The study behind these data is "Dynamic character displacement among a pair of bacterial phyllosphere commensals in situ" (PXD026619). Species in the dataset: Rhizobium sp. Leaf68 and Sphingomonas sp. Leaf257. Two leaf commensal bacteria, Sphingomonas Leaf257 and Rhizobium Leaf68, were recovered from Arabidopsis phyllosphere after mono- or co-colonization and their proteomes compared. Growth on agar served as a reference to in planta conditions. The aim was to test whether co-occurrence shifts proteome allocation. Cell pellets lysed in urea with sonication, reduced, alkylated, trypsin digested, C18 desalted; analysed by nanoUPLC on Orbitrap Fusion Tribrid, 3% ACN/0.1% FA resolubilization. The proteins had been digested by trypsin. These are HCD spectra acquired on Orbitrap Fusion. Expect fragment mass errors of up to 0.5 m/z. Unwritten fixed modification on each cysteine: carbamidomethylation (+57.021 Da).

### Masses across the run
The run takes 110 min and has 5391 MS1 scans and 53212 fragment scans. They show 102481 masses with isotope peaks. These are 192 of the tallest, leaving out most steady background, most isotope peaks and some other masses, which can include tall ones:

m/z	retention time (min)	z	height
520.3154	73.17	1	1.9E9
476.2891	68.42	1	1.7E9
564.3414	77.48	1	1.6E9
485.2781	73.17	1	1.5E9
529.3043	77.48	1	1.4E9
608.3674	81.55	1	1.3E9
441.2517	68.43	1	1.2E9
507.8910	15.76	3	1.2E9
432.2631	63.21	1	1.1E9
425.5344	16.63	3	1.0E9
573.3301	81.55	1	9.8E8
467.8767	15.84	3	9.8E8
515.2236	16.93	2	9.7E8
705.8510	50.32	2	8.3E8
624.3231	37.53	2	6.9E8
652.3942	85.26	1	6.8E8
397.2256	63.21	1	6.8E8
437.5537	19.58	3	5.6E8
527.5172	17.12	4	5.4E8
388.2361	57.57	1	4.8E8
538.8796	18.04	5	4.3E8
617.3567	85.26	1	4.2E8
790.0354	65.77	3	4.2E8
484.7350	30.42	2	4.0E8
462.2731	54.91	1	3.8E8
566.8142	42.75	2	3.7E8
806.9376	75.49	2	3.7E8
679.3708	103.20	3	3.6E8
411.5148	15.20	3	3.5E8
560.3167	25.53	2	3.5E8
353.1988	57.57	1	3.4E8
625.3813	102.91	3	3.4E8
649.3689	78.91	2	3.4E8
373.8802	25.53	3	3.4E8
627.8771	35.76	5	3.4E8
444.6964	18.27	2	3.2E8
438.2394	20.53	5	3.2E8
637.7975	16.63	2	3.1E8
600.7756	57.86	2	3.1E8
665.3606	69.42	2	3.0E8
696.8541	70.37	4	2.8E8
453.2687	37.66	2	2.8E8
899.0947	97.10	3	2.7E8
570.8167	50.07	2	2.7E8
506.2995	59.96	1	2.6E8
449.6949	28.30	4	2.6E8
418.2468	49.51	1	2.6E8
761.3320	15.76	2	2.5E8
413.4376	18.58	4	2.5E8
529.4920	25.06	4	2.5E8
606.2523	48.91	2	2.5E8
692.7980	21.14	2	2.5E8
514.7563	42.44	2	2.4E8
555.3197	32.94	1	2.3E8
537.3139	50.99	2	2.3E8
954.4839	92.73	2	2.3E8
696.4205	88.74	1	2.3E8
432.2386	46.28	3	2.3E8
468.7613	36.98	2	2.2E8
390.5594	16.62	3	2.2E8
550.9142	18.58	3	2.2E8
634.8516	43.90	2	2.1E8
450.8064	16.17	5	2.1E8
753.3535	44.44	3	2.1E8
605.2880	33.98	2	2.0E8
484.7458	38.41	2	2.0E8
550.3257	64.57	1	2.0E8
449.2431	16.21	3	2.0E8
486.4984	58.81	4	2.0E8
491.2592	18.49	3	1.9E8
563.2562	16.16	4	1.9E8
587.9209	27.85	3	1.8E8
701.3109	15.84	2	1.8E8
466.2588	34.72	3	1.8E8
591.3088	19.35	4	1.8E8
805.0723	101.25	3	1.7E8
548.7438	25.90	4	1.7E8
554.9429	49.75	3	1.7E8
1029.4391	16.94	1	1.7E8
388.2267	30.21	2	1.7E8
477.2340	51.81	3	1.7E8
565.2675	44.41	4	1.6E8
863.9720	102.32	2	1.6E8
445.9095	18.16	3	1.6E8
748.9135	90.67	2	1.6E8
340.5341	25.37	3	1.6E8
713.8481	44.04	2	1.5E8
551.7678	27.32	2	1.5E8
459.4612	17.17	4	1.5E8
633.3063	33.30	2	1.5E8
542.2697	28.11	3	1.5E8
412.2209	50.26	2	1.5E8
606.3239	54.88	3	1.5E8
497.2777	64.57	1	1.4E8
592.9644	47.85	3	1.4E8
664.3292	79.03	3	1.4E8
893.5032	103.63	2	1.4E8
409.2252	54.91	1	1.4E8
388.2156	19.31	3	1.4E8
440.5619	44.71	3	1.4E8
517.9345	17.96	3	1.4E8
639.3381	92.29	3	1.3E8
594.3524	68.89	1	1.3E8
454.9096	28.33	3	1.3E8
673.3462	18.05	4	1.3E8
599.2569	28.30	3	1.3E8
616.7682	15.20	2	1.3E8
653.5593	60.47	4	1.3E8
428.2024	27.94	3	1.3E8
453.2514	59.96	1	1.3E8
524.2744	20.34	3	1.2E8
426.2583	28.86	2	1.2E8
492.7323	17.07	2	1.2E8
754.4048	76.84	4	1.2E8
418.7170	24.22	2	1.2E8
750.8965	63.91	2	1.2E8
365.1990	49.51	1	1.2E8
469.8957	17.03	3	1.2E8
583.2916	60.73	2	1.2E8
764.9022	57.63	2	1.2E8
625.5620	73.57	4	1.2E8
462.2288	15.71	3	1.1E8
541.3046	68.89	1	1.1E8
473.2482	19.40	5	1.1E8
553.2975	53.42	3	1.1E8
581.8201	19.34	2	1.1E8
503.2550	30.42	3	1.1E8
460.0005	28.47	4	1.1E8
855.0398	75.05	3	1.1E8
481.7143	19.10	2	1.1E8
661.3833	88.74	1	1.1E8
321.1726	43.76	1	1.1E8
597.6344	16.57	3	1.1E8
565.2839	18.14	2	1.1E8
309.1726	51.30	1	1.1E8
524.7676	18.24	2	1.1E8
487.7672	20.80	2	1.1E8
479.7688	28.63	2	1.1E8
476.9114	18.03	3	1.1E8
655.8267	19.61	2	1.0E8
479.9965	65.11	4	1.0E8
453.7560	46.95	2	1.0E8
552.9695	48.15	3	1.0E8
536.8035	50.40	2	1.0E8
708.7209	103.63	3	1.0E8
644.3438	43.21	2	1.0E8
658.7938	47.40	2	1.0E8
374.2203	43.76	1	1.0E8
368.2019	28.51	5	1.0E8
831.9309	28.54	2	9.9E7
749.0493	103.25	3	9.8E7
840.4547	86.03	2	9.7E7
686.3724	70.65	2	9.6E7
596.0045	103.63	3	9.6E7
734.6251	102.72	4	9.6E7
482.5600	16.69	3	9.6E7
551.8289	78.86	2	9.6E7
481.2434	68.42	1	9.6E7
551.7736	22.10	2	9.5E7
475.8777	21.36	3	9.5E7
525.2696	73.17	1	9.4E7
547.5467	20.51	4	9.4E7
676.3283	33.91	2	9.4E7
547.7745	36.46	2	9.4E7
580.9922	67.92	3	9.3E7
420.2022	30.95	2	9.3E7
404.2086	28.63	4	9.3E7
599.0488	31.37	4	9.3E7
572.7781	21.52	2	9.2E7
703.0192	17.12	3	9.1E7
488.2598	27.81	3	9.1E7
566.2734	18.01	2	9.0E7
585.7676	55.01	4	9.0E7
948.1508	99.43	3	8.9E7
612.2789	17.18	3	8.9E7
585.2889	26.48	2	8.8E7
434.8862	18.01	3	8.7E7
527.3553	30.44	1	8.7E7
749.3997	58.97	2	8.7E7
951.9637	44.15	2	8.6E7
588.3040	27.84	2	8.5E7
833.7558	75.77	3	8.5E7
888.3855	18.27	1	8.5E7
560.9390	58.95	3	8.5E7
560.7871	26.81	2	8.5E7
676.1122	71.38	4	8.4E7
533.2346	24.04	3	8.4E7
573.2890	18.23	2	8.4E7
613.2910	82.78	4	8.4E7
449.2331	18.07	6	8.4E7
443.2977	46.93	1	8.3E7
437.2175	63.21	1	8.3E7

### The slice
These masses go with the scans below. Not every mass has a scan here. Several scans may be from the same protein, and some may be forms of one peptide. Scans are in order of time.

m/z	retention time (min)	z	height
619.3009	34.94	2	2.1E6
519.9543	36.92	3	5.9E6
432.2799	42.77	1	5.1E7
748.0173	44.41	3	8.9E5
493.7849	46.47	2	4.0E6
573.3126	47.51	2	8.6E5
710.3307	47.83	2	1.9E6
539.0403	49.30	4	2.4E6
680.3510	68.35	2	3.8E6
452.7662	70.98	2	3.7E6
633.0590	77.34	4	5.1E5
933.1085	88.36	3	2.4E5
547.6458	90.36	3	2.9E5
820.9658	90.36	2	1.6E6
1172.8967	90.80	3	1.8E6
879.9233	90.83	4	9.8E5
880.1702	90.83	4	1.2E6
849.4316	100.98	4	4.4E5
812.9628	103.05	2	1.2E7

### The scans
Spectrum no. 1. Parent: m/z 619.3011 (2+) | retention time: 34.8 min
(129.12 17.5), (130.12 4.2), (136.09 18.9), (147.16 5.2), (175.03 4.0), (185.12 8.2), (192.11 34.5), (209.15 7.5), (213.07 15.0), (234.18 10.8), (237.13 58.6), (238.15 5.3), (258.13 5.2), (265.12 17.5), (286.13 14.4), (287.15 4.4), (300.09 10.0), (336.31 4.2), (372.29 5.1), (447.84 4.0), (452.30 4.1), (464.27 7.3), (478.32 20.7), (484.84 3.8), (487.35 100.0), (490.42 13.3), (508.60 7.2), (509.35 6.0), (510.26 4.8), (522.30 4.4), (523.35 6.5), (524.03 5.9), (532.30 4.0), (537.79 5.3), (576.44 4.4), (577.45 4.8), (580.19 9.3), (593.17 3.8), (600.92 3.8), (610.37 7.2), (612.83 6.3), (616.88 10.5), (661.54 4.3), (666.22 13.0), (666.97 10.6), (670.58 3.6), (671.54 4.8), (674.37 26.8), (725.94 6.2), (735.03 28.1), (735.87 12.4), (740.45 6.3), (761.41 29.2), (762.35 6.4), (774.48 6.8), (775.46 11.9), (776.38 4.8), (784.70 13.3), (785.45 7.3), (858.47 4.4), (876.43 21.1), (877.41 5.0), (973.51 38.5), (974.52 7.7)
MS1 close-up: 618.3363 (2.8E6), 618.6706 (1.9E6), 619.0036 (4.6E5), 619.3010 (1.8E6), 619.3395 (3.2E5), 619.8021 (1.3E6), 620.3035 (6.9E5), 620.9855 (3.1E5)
Candidates, best first:
1. YTPDSPLTESK, probability 99%
Fragment assignments:
129.12 y1-H2O
147.16 y1
234.18 y2
237.13 a2
265.12 b2
464.27 y4
478.32 y9-H2O++
487.35 y9++
537.79 y10++
577.45 y5
610.37 prec-H2O++
674.37 y6
761.41 y7
762.35 y7 iso1
774.48 b7
858.47 y8-H2O
876.43 y8
877.41 y8 iso1
973.51 y9
974.52 y9 iso1

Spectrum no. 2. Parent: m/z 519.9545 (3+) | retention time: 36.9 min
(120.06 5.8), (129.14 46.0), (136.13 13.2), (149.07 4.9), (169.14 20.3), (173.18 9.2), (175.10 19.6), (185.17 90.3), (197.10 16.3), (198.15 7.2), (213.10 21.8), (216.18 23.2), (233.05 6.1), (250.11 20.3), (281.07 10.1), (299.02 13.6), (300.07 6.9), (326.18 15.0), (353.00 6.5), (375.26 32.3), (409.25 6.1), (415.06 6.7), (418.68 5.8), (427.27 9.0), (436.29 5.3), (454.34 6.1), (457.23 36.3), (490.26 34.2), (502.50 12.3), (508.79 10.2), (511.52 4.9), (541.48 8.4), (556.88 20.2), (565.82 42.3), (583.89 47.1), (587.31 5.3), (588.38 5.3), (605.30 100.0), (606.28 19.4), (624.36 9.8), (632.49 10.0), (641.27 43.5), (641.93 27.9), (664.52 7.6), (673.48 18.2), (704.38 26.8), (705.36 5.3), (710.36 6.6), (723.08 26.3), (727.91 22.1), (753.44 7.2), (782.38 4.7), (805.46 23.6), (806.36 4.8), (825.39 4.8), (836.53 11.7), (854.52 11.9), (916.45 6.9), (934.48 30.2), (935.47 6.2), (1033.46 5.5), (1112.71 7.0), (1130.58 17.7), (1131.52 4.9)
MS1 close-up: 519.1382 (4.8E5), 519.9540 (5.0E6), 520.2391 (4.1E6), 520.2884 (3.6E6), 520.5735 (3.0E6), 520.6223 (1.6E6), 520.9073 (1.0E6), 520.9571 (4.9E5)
Candidates, best first: no reliable match

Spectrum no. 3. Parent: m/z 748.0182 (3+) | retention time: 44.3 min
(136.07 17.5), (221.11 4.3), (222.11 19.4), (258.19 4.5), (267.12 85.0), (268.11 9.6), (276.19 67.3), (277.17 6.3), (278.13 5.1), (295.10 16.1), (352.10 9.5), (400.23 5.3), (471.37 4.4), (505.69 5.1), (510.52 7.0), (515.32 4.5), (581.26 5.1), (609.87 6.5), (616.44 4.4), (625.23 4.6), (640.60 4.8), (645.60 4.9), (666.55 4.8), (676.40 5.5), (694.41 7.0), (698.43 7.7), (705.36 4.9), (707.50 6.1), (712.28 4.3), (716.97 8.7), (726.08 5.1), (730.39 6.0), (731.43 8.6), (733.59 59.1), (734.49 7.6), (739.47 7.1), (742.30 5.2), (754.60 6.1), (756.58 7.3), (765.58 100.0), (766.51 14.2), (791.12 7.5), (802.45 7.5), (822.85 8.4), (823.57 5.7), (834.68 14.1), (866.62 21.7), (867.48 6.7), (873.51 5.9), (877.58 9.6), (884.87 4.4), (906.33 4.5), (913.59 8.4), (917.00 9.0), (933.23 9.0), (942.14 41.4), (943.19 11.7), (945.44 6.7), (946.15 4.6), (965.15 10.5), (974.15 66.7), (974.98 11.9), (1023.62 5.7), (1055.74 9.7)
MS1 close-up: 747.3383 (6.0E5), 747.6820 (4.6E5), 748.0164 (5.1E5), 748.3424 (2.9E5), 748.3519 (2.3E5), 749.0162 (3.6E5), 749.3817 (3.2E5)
Candidates, best first:
1. MYGGTSDPTLQVM(+15.99)AERPDTR via the M+1 peak, probability 99%
Fragment assignments:
136.07 immonium Y
258.19 y2-H2O
267.12 a2
276.19 y2
295.10 b2
352.10 b3
609.87 y10++
666.55 y11++
712.28 b7
716.97 y12++
765.58 y13++
822.85 y14++
866.62 y15++
877.58 b16++
917.00 y16++ or b17-H2O++
945.44 y17++
965.15 y18-H2O++
974.15 y18++
1023.62 b10
1055.74 y19++

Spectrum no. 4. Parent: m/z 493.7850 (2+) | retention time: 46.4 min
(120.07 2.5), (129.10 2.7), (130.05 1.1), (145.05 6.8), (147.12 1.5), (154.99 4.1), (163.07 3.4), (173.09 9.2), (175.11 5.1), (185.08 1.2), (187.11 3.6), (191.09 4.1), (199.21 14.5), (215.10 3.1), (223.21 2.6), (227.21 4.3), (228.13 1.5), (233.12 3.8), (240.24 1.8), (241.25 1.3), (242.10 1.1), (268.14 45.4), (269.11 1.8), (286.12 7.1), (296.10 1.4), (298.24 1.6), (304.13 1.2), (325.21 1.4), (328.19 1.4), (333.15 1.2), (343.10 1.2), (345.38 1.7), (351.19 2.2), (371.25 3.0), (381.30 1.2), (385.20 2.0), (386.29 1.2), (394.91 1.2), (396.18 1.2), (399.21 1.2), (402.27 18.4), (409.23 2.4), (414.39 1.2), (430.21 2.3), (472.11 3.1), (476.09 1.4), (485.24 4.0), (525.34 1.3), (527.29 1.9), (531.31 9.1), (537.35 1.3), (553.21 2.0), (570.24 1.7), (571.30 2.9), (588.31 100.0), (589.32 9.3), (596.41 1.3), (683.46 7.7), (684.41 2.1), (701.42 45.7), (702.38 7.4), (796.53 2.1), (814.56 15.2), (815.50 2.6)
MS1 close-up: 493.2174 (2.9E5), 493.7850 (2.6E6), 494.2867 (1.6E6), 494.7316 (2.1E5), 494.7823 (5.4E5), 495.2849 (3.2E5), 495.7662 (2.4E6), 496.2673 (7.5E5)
Candidates, best first:
1. ATLIGEGGLR, probability 99%
Fragment assignments:
145.05 a2
173.09 b2
175.11 y1
268.14 b3-H2O
286.12 b3
351.19 y7++
371.25 a4
385.20 y4-NH3
402.27 y4
531.31 y5
571.30 y6-NH3
588.31 y6
589.32 y6 iso1
683.46 y7-H2O
701.42 y7
702.38 y7 iso1
796.53 y8-H2O
814.56 y8
815.50 y8 iso1

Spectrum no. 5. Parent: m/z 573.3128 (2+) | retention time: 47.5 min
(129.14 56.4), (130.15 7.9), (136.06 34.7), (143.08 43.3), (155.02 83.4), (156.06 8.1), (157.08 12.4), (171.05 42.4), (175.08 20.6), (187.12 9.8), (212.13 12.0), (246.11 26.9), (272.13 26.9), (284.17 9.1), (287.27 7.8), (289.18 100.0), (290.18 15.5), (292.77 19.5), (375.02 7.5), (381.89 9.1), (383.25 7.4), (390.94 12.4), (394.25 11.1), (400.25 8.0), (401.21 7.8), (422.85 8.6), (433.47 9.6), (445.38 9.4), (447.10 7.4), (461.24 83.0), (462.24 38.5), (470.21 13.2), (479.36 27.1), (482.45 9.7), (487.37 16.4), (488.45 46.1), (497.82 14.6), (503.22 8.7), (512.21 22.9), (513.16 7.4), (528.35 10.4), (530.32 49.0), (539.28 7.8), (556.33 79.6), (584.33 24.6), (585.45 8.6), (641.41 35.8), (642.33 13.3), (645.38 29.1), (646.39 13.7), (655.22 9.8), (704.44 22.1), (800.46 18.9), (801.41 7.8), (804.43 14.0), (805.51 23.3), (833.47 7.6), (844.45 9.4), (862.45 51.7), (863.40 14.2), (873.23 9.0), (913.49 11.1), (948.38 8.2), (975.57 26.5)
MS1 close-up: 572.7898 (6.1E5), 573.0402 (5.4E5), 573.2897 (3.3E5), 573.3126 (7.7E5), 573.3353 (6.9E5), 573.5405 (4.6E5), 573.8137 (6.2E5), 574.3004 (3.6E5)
Candidates, best first: no confident match

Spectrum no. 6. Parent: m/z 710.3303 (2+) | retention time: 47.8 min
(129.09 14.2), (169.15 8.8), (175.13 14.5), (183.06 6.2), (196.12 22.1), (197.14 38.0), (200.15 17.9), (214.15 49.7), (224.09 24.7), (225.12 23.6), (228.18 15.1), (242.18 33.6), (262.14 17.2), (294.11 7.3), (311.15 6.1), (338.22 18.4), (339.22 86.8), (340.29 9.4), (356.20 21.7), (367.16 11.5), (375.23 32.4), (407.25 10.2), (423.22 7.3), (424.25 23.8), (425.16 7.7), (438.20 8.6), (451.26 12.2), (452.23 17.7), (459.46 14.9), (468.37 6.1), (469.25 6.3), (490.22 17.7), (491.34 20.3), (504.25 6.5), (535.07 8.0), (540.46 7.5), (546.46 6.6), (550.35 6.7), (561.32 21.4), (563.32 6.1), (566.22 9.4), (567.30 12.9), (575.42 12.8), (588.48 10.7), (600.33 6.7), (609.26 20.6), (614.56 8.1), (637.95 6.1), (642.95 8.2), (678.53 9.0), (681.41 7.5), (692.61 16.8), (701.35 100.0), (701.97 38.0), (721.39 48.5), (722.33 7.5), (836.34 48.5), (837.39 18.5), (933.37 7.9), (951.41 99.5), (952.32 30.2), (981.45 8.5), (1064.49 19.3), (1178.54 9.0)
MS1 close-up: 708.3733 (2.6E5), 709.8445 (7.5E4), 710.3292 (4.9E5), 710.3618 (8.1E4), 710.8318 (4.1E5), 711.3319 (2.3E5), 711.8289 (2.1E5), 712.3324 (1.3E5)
Candidates, best first:
1. QLNIDDCADLSR, probability 99%
Fragment assignments:
175.13 y1
214.15 a2
224.09 b2-H2O
242.18 b2
262.14 y2
338.22 b3-H2O
339.22 b3-NH3
356.20 b3
375.23 y3
451.26 b4-H2O
452.23 b4-NH3
469.25 b4
490.22 y4
561.32 y5
566.22 b5-H2O
567.30 b5-NH3
681.41 b6-H2O
701.35 prec-H2O++
721.39 y6
722.33 y6 iso1
836.34 y7
837.39 y7 iso1
933.37 y8-H2O
951.41 y8
952.32 y8 iso1
1064.49 y9
1178.54 y10

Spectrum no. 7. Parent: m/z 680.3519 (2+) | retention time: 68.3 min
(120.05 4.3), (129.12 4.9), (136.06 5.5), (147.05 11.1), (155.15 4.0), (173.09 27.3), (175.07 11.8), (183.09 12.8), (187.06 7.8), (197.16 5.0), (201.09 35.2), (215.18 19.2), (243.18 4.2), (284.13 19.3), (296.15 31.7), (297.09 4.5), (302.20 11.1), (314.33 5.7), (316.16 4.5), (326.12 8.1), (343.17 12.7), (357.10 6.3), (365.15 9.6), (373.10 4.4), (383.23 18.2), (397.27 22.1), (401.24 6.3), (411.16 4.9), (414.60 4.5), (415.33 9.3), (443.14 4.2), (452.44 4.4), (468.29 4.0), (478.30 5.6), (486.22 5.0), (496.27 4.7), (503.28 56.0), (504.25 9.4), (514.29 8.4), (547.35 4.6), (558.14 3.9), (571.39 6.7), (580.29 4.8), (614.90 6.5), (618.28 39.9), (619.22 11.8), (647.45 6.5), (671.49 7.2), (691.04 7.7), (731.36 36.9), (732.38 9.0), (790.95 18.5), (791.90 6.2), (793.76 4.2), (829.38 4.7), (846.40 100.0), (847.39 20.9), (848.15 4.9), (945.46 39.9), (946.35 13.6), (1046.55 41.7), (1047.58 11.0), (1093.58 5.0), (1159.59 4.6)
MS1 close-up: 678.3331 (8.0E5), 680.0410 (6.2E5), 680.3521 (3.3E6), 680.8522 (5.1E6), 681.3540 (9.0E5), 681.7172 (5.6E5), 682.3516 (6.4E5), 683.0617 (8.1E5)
Candidates, best first:
1. ISLTVDLDCPAR, probability 99%
Fragment assignments:
173.09 a2
175.07 y1
183.09 b2-H2O
201.09 b2
296.15 b3-H2O
314.33 b3
326.12 y3-NH3
343.17 y3
397.27 b4-H2O
415.33 b4
496.27 b5-H2O
503.28 y4
504.25 y4 iso1
514.29 b5
580.29 y10++
618.28 y5
619.22 y5 iso1
671.49 prec-H2O++
731.36 y6
732.38 y6 iso1
846.40 y7
847.39 y7 iso1
945.46 y8
946.35 y8 iso1
1046.55 y9
1047.58 y9 iso1
1159.59 y10

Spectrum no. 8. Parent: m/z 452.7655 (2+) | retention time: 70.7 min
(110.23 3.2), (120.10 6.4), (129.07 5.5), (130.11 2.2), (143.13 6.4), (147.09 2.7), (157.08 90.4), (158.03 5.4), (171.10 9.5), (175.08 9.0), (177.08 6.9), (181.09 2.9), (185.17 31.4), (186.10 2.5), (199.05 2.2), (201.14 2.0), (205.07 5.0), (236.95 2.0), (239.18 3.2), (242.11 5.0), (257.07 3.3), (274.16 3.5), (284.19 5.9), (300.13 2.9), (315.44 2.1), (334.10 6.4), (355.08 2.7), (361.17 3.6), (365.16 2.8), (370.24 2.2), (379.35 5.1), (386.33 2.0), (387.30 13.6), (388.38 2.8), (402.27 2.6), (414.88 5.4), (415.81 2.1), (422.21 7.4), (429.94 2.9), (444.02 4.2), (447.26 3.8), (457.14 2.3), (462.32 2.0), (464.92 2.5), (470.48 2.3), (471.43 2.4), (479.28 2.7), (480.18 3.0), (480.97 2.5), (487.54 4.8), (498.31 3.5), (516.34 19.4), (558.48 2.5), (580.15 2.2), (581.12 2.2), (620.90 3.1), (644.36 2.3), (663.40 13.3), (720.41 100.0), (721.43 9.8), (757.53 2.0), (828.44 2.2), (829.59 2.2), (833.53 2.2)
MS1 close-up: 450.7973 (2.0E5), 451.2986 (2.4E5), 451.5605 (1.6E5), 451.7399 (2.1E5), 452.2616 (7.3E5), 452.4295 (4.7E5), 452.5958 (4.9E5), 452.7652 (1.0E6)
Candidates, best first:
1. ALGFELVR, probability 99%
Fragment assignments:
120.10 immonium F
157.08 a2 or y1-H2O
175.08 y1
185.17 b2
242.11 b3
274.16 y2
370.24 y3-NH3
387.30 y3
388.38 y3 iso1
498.31 y4-H2O
516.34 y4
663.40 y5
720.41 y6
721.43 y6 iso1
833.53 y7

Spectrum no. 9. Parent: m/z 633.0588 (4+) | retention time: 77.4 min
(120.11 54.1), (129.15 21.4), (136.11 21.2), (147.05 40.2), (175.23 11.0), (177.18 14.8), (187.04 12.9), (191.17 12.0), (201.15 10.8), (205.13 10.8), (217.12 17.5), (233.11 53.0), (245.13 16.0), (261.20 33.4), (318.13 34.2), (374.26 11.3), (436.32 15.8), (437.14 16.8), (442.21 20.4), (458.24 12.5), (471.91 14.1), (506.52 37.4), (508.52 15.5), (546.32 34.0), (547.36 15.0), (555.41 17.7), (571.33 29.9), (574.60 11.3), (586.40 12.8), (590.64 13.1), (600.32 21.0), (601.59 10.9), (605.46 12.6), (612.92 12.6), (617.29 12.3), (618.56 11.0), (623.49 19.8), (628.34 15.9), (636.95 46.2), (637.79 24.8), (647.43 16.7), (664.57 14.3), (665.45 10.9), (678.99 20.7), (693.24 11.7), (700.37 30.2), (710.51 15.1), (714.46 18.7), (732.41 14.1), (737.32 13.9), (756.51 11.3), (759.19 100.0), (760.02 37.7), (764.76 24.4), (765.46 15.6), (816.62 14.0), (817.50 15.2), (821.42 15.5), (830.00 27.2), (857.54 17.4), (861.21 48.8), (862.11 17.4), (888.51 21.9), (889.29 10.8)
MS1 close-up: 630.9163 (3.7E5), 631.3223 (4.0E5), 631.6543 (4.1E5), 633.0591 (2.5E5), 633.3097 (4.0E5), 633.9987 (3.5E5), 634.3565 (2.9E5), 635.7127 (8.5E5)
Candidates, best first:
1. RISDVMDALEAEGRDPIDHAYR, probability 99%
Fragment assignments:
129.15 a1
136.11 immonium Y
175.23 y1
546.32 y4
547.36 y4 iso1
571.33 b5
601.59 b11++
700.37 y12++
817.50 b7
830.00 b15++
888.51 b8

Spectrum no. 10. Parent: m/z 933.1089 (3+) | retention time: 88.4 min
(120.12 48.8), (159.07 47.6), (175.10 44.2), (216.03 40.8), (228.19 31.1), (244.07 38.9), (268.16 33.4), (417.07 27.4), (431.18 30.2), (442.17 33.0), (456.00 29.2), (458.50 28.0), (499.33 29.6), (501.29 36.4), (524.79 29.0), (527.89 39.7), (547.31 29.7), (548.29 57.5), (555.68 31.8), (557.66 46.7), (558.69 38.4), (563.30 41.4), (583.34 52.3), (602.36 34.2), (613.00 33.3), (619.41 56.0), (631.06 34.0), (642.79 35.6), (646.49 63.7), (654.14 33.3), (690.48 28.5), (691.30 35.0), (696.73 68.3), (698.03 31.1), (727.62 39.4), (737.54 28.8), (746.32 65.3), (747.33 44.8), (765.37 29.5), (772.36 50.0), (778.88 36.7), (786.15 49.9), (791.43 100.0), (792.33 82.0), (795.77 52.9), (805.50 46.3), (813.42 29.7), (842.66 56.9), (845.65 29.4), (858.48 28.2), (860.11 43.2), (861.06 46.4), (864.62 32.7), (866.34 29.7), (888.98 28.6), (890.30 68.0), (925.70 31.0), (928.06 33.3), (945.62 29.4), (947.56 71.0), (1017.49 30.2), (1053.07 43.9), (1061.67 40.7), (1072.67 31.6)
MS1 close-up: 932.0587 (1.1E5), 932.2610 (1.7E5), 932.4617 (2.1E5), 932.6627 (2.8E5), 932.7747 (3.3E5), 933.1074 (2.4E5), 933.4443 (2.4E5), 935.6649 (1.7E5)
Candidates, best first:
1. KPGGGGEYPTQDGFGWTNGVTAAMLER via the M+1 peak, probability 99%
Fragment assignments:
120.12 immonium F
159.07 immonium W
175.10 y1
417.07 y3
548.29 y4
583.34 b7
619.41 y5
690.48 y6
746.32 b8
791.43 y7
805.50 y15++
925.70 b18++
947.56 y9
1061.67 y10

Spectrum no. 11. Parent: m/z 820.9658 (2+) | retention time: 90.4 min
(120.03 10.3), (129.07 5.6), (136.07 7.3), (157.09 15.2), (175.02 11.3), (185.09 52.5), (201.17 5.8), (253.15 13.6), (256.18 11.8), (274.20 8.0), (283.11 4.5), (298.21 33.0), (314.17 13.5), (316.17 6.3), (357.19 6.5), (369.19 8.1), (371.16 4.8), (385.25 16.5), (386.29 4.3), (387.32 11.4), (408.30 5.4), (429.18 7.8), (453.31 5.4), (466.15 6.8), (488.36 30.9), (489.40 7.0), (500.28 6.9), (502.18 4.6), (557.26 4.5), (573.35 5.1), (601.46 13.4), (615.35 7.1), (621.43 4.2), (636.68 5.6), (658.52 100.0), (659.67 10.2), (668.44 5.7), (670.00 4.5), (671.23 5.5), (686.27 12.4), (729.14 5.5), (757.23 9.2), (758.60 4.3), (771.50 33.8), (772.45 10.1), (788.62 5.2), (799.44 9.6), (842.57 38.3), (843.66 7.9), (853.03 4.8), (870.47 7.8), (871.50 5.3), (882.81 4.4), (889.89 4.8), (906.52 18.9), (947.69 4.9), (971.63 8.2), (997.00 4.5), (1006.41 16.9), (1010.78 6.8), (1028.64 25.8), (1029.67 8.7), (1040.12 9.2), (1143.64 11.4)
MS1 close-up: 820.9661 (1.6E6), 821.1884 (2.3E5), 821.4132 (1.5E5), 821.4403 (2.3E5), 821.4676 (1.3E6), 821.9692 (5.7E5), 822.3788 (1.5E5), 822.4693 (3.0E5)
Candidates, best first:
1. LAIAEDGEAIGITLVR, probability 99%
Fragment assignments:
157.09 y1-H2O or a2
175.02 y1
185.09 b2
256.18 y2-H2O
274.20 y2
298.21 b3
369.19 b4
387.32 y3
488.36 y4
489.40 y4 iso1
601.46 y5
658.52 y6
659.67 y6 iso1
729.14 y14++
771.50 y7
772.45 y7 iso1
799.44 b8
842.57 y8
843.66 y8 iso1
870.47 b9
871.50 b9 iso1
971.63 y9
1028.64 y10
1029.67 y10 iso1
1143.64 y11

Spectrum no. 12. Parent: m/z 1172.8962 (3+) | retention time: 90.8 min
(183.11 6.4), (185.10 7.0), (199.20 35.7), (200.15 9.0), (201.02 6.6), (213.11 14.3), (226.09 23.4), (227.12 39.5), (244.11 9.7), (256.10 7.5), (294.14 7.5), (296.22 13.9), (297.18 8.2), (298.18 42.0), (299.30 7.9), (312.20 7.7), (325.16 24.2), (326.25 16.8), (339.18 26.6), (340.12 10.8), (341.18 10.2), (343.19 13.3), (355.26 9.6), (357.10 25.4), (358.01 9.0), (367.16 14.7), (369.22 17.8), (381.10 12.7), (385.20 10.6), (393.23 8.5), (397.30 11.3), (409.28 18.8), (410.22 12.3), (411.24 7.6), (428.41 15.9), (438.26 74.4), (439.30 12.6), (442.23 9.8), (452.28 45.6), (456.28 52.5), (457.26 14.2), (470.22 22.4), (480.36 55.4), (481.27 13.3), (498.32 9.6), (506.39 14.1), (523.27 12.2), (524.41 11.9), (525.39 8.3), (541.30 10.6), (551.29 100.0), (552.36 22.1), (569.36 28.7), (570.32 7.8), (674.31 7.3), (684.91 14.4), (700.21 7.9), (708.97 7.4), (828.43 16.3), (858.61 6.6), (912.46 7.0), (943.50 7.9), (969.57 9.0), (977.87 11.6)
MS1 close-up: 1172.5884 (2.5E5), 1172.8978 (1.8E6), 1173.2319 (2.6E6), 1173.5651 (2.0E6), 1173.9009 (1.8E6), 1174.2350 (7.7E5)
Candidates, best first:
1. LIAATVPLSLDGAEEVYYQDAPEQDGATTEGRH, probability 90%
Fragment assignments:
199.20 a2
227.12 b2
294.14 y2-H2O
298.18 b3
312.20 y2
369.22 y3 or b4
442.23 a5
452.28 b5-H2O
470.22 b5
498.32 y4
551.29 b6-H2O
552.36 b6-H2O iso1
569.36 b6
570.32 b6 iso1
684.91 y13++
700.21 y6
828.43 y8
943.50 y9
969.57 y17++

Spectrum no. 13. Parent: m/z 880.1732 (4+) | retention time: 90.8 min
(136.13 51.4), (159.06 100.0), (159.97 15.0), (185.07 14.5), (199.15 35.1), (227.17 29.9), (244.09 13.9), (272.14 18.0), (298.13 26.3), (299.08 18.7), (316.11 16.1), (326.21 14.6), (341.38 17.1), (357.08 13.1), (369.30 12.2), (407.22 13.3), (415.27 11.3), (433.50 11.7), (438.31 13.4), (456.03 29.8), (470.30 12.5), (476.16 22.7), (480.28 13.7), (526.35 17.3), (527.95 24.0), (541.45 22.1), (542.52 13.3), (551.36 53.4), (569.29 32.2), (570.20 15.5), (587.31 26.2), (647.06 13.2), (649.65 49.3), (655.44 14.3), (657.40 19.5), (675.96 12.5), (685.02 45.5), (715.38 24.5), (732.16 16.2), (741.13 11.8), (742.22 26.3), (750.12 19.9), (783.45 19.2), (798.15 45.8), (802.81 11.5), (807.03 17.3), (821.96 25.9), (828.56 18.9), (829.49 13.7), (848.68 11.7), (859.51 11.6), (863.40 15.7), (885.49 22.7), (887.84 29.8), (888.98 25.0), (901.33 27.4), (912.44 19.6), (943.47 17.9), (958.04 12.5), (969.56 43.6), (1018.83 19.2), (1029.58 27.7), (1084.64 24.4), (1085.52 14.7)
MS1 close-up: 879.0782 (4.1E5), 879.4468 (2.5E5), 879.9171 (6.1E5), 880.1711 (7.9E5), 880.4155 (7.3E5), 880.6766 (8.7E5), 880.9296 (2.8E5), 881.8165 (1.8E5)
Candidates, best first:
1. LIAATVPLSLDGAEEVYYQDAPEQDGATTEGRH via the M+1 peak, probability 90%
Fragment assignments:
136.13 immonium Y
185.07 y3++ or b4++
199.15 a2
227.17 b2
298.13 b3
369.30 b4 or y3
470.30 b5
551.36 b6-H2O
569.29 b6
570.20 b6 iso1
649.65 y12++
685.02 y13++
887.84 y16++
943.47 y9
969.56 y17++
1018.83 y18++

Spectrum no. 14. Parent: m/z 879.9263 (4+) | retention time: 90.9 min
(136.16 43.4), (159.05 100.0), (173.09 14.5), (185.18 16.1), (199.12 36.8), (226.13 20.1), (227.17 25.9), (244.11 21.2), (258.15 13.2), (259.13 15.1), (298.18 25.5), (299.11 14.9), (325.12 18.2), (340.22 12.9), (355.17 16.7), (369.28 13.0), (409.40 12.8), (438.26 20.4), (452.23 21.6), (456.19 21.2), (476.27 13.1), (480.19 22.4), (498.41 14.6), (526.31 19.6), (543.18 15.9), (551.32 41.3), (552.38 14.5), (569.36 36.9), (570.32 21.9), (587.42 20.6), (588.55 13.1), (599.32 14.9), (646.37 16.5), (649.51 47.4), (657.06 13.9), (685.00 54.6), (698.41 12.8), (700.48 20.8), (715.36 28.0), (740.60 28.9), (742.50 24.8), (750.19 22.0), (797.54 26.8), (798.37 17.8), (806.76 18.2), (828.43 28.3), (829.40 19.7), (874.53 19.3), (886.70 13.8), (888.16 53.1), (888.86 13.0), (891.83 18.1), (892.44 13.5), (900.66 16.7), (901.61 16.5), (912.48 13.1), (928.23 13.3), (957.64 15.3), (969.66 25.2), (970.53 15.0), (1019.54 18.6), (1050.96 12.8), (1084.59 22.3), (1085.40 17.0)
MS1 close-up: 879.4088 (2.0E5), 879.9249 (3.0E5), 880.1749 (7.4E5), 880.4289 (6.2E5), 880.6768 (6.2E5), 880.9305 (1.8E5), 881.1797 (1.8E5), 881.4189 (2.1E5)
Same neutral mass as scan 12, at another charge and at about the same time. The peaks in common include scan 12's b2, b3, b6, y6, y8, y13++ and y17++.
Candidates, best first:
1. LIAATVPLSLDGAEEVYYQDAPEQDGATTEGRH, probability 99%
Fragment assignments:
136.16 immonium Y
185.18 y3++ or b4++
199.12 a2
227.17 b2
298.18 b3
369.28 b4 or y3
480.19 y4-H2O
551.32 b6-H2O
552.38 b6-H2O iso1
569.36 b6
599.32 y5
649.51 y12++
685.00 y13++
700.48 y6
742.50 y14++
828.43 y8
888.16 y16++
969.66 y17++

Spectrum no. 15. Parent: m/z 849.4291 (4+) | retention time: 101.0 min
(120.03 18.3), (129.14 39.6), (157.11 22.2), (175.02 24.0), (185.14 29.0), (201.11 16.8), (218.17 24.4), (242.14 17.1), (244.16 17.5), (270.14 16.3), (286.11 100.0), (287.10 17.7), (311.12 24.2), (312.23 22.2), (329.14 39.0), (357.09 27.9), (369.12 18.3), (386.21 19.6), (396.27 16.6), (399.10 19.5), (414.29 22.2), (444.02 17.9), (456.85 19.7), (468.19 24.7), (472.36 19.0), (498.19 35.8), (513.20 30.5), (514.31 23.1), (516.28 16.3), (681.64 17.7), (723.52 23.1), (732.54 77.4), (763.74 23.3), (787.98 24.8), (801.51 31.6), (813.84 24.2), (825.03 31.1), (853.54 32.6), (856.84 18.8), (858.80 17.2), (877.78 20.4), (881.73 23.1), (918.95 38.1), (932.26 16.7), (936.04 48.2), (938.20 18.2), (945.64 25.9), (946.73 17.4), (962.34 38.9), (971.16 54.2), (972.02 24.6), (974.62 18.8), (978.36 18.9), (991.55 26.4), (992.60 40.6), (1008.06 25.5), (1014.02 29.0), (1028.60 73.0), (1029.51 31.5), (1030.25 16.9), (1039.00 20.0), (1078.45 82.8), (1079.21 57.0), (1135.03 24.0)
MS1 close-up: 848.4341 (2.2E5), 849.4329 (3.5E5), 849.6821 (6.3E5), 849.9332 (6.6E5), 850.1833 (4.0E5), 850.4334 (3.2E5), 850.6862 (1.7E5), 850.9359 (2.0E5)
Candidates, best first:
1. GDLAGVEGDNVVIVDGEEVRHELPFTAIEDAK via the M+1 peak, probability 90%
Fragment assignments:
120.03 immonium F
129.14 y1-H2O
201.11 y2-NH3
218.17 y2
286.11 b3
357.09 b4
386.21 a5
414.29 b5
513.20 b6
971.16 y17++
978.36 b28+++
991.55 y9
1028.60 y18++
1078.45 y19++
1135.03 y20++

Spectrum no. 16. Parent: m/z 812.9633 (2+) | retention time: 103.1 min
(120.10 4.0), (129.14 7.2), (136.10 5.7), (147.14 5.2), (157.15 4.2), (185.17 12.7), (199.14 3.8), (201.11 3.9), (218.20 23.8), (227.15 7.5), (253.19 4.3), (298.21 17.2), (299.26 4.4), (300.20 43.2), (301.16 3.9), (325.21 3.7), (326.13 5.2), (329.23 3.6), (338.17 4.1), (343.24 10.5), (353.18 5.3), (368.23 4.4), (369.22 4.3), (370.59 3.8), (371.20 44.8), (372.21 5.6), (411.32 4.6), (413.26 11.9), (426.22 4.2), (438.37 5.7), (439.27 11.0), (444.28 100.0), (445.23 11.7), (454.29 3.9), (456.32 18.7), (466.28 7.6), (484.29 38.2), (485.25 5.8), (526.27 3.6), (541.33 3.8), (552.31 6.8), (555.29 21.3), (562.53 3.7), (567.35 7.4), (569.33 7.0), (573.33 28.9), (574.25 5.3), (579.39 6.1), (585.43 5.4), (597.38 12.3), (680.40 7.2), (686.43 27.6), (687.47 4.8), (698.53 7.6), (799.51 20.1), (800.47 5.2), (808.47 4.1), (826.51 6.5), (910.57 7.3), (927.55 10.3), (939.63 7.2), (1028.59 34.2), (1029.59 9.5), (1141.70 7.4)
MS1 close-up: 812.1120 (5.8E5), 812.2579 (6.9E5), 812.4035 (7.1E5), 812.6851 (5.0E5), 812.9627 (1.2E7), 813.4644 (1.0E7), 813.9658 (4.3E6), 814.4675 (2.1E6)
Candidates, best first:
1. ADIALLTQLIEPEAK, probability 98%
Fragment assignments:
129.14 y1-H2O
147.14 y1
201.11 y2-NH3
218.20 y2
300.20 b3
329.23 y3-H2O
343.24 a4
353.18 b4-H2O
371.20 b4
372.21 b4 iso1
426.22 y4-H2O
444.28 y4
445.23 y4 iso1
456.32 a5
466.28 b5-H2O
484.29 b5
485.25 b5 iso1
555.29 y5-H2O
569.33 a6
573.33 y5
574.25 y5 iso1
579.39 b6-H2O
597.38 b6
680.40 b7-H2O
686.43 y6
687.47 y6 iso1
698.53 b7
799.51 y7
800.47 y7 iso1
808.47 b8-H2O
826.51 b8
910.57 y8-NH3
927.55 y8
939.63 b9
1028.59 y9
1029.59 y9 iso1
1141.70 y10

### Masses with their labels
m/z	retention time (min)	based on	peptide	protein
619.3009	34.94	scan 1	YTPDSPLTESK	Dihydroneopterin aldolase (A0A147IST4)
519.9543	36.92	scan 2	unassigned	-
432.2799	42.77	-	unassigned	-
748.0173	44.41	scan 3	MYGGTSDPTLQVM(+15.99)AERPDTR via the M+1 peak	rimP
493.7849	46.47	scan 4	ATLIGEGGLR	treF
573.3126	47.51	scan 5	unassigned	-
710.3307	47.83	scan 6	QLNIDDCADLSR	rimP
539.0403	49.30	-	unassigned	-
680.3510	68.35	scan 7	ISLTVDLDCPAR	Dihydroneopterin aldolase (A0A147IST4)
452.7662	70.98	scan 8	ALGFELVR	rimP
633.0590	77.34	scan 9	RISDVMDALEAEGRDPIDHAYR	rimP
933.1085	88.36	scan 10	KPGGGGEYPTQDGFGWTNGVTAAMLER via the M+1 peak	treF
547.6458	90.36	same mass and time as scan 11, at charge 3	LAIAEDGEAIGITLVR	Dihydroneopterin aldolase (A0A147IST4)
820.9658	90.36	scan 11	LAIAEDGEAIGITLVR	Dihydroneopterin aldolase (A0A147IST4)
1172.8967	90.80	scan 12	LIAATVPLSLDGAEEVYYQDAPEQDGATTEGRH	rimP
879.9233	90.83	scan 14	LIAATVPLSLDGAEEVYYQDAPEQDGATTEGRH	rimP
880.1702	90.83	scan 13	LIAATVPLSLDGAEEVYYQDAPEQDGATTEGRH via the M+1 peak	rimP
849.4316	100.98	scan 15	GDLAGVEGDNVVIVDGEEVRHELPFTAIEDAK via the M+1 peak	rimP
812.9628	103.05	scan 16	ADIALLTQLIEPEAK	rimP

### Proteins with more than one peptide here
- Scans 1, 7 and 11: 3 peptides of Dihydroneopterin aldolase (HKX05_04200, A0A147IST4, Sphingomonas sanguinis). These scans cover residues 33-55 and 104-119 of its 122 residues.
- Scans 3, 6, 8, 9, 12, 13, 14, 15 and 16: 7 peptides of Ribosome maturation factor RimP (rimP, A0A147IKD1, Sphingomonas sanguinis). These scans cover residues 2-24, 27-80, 122-153 and 160-192 of its 192 residues.
- Scans 4 and 10: 2 peptides of Alpha,alpha-trehalase TreF (treF, A0ABU5LSK0, Sphingomonas sanguinis). These scans cover residues 410-419 and 486-512 of its 526 residues.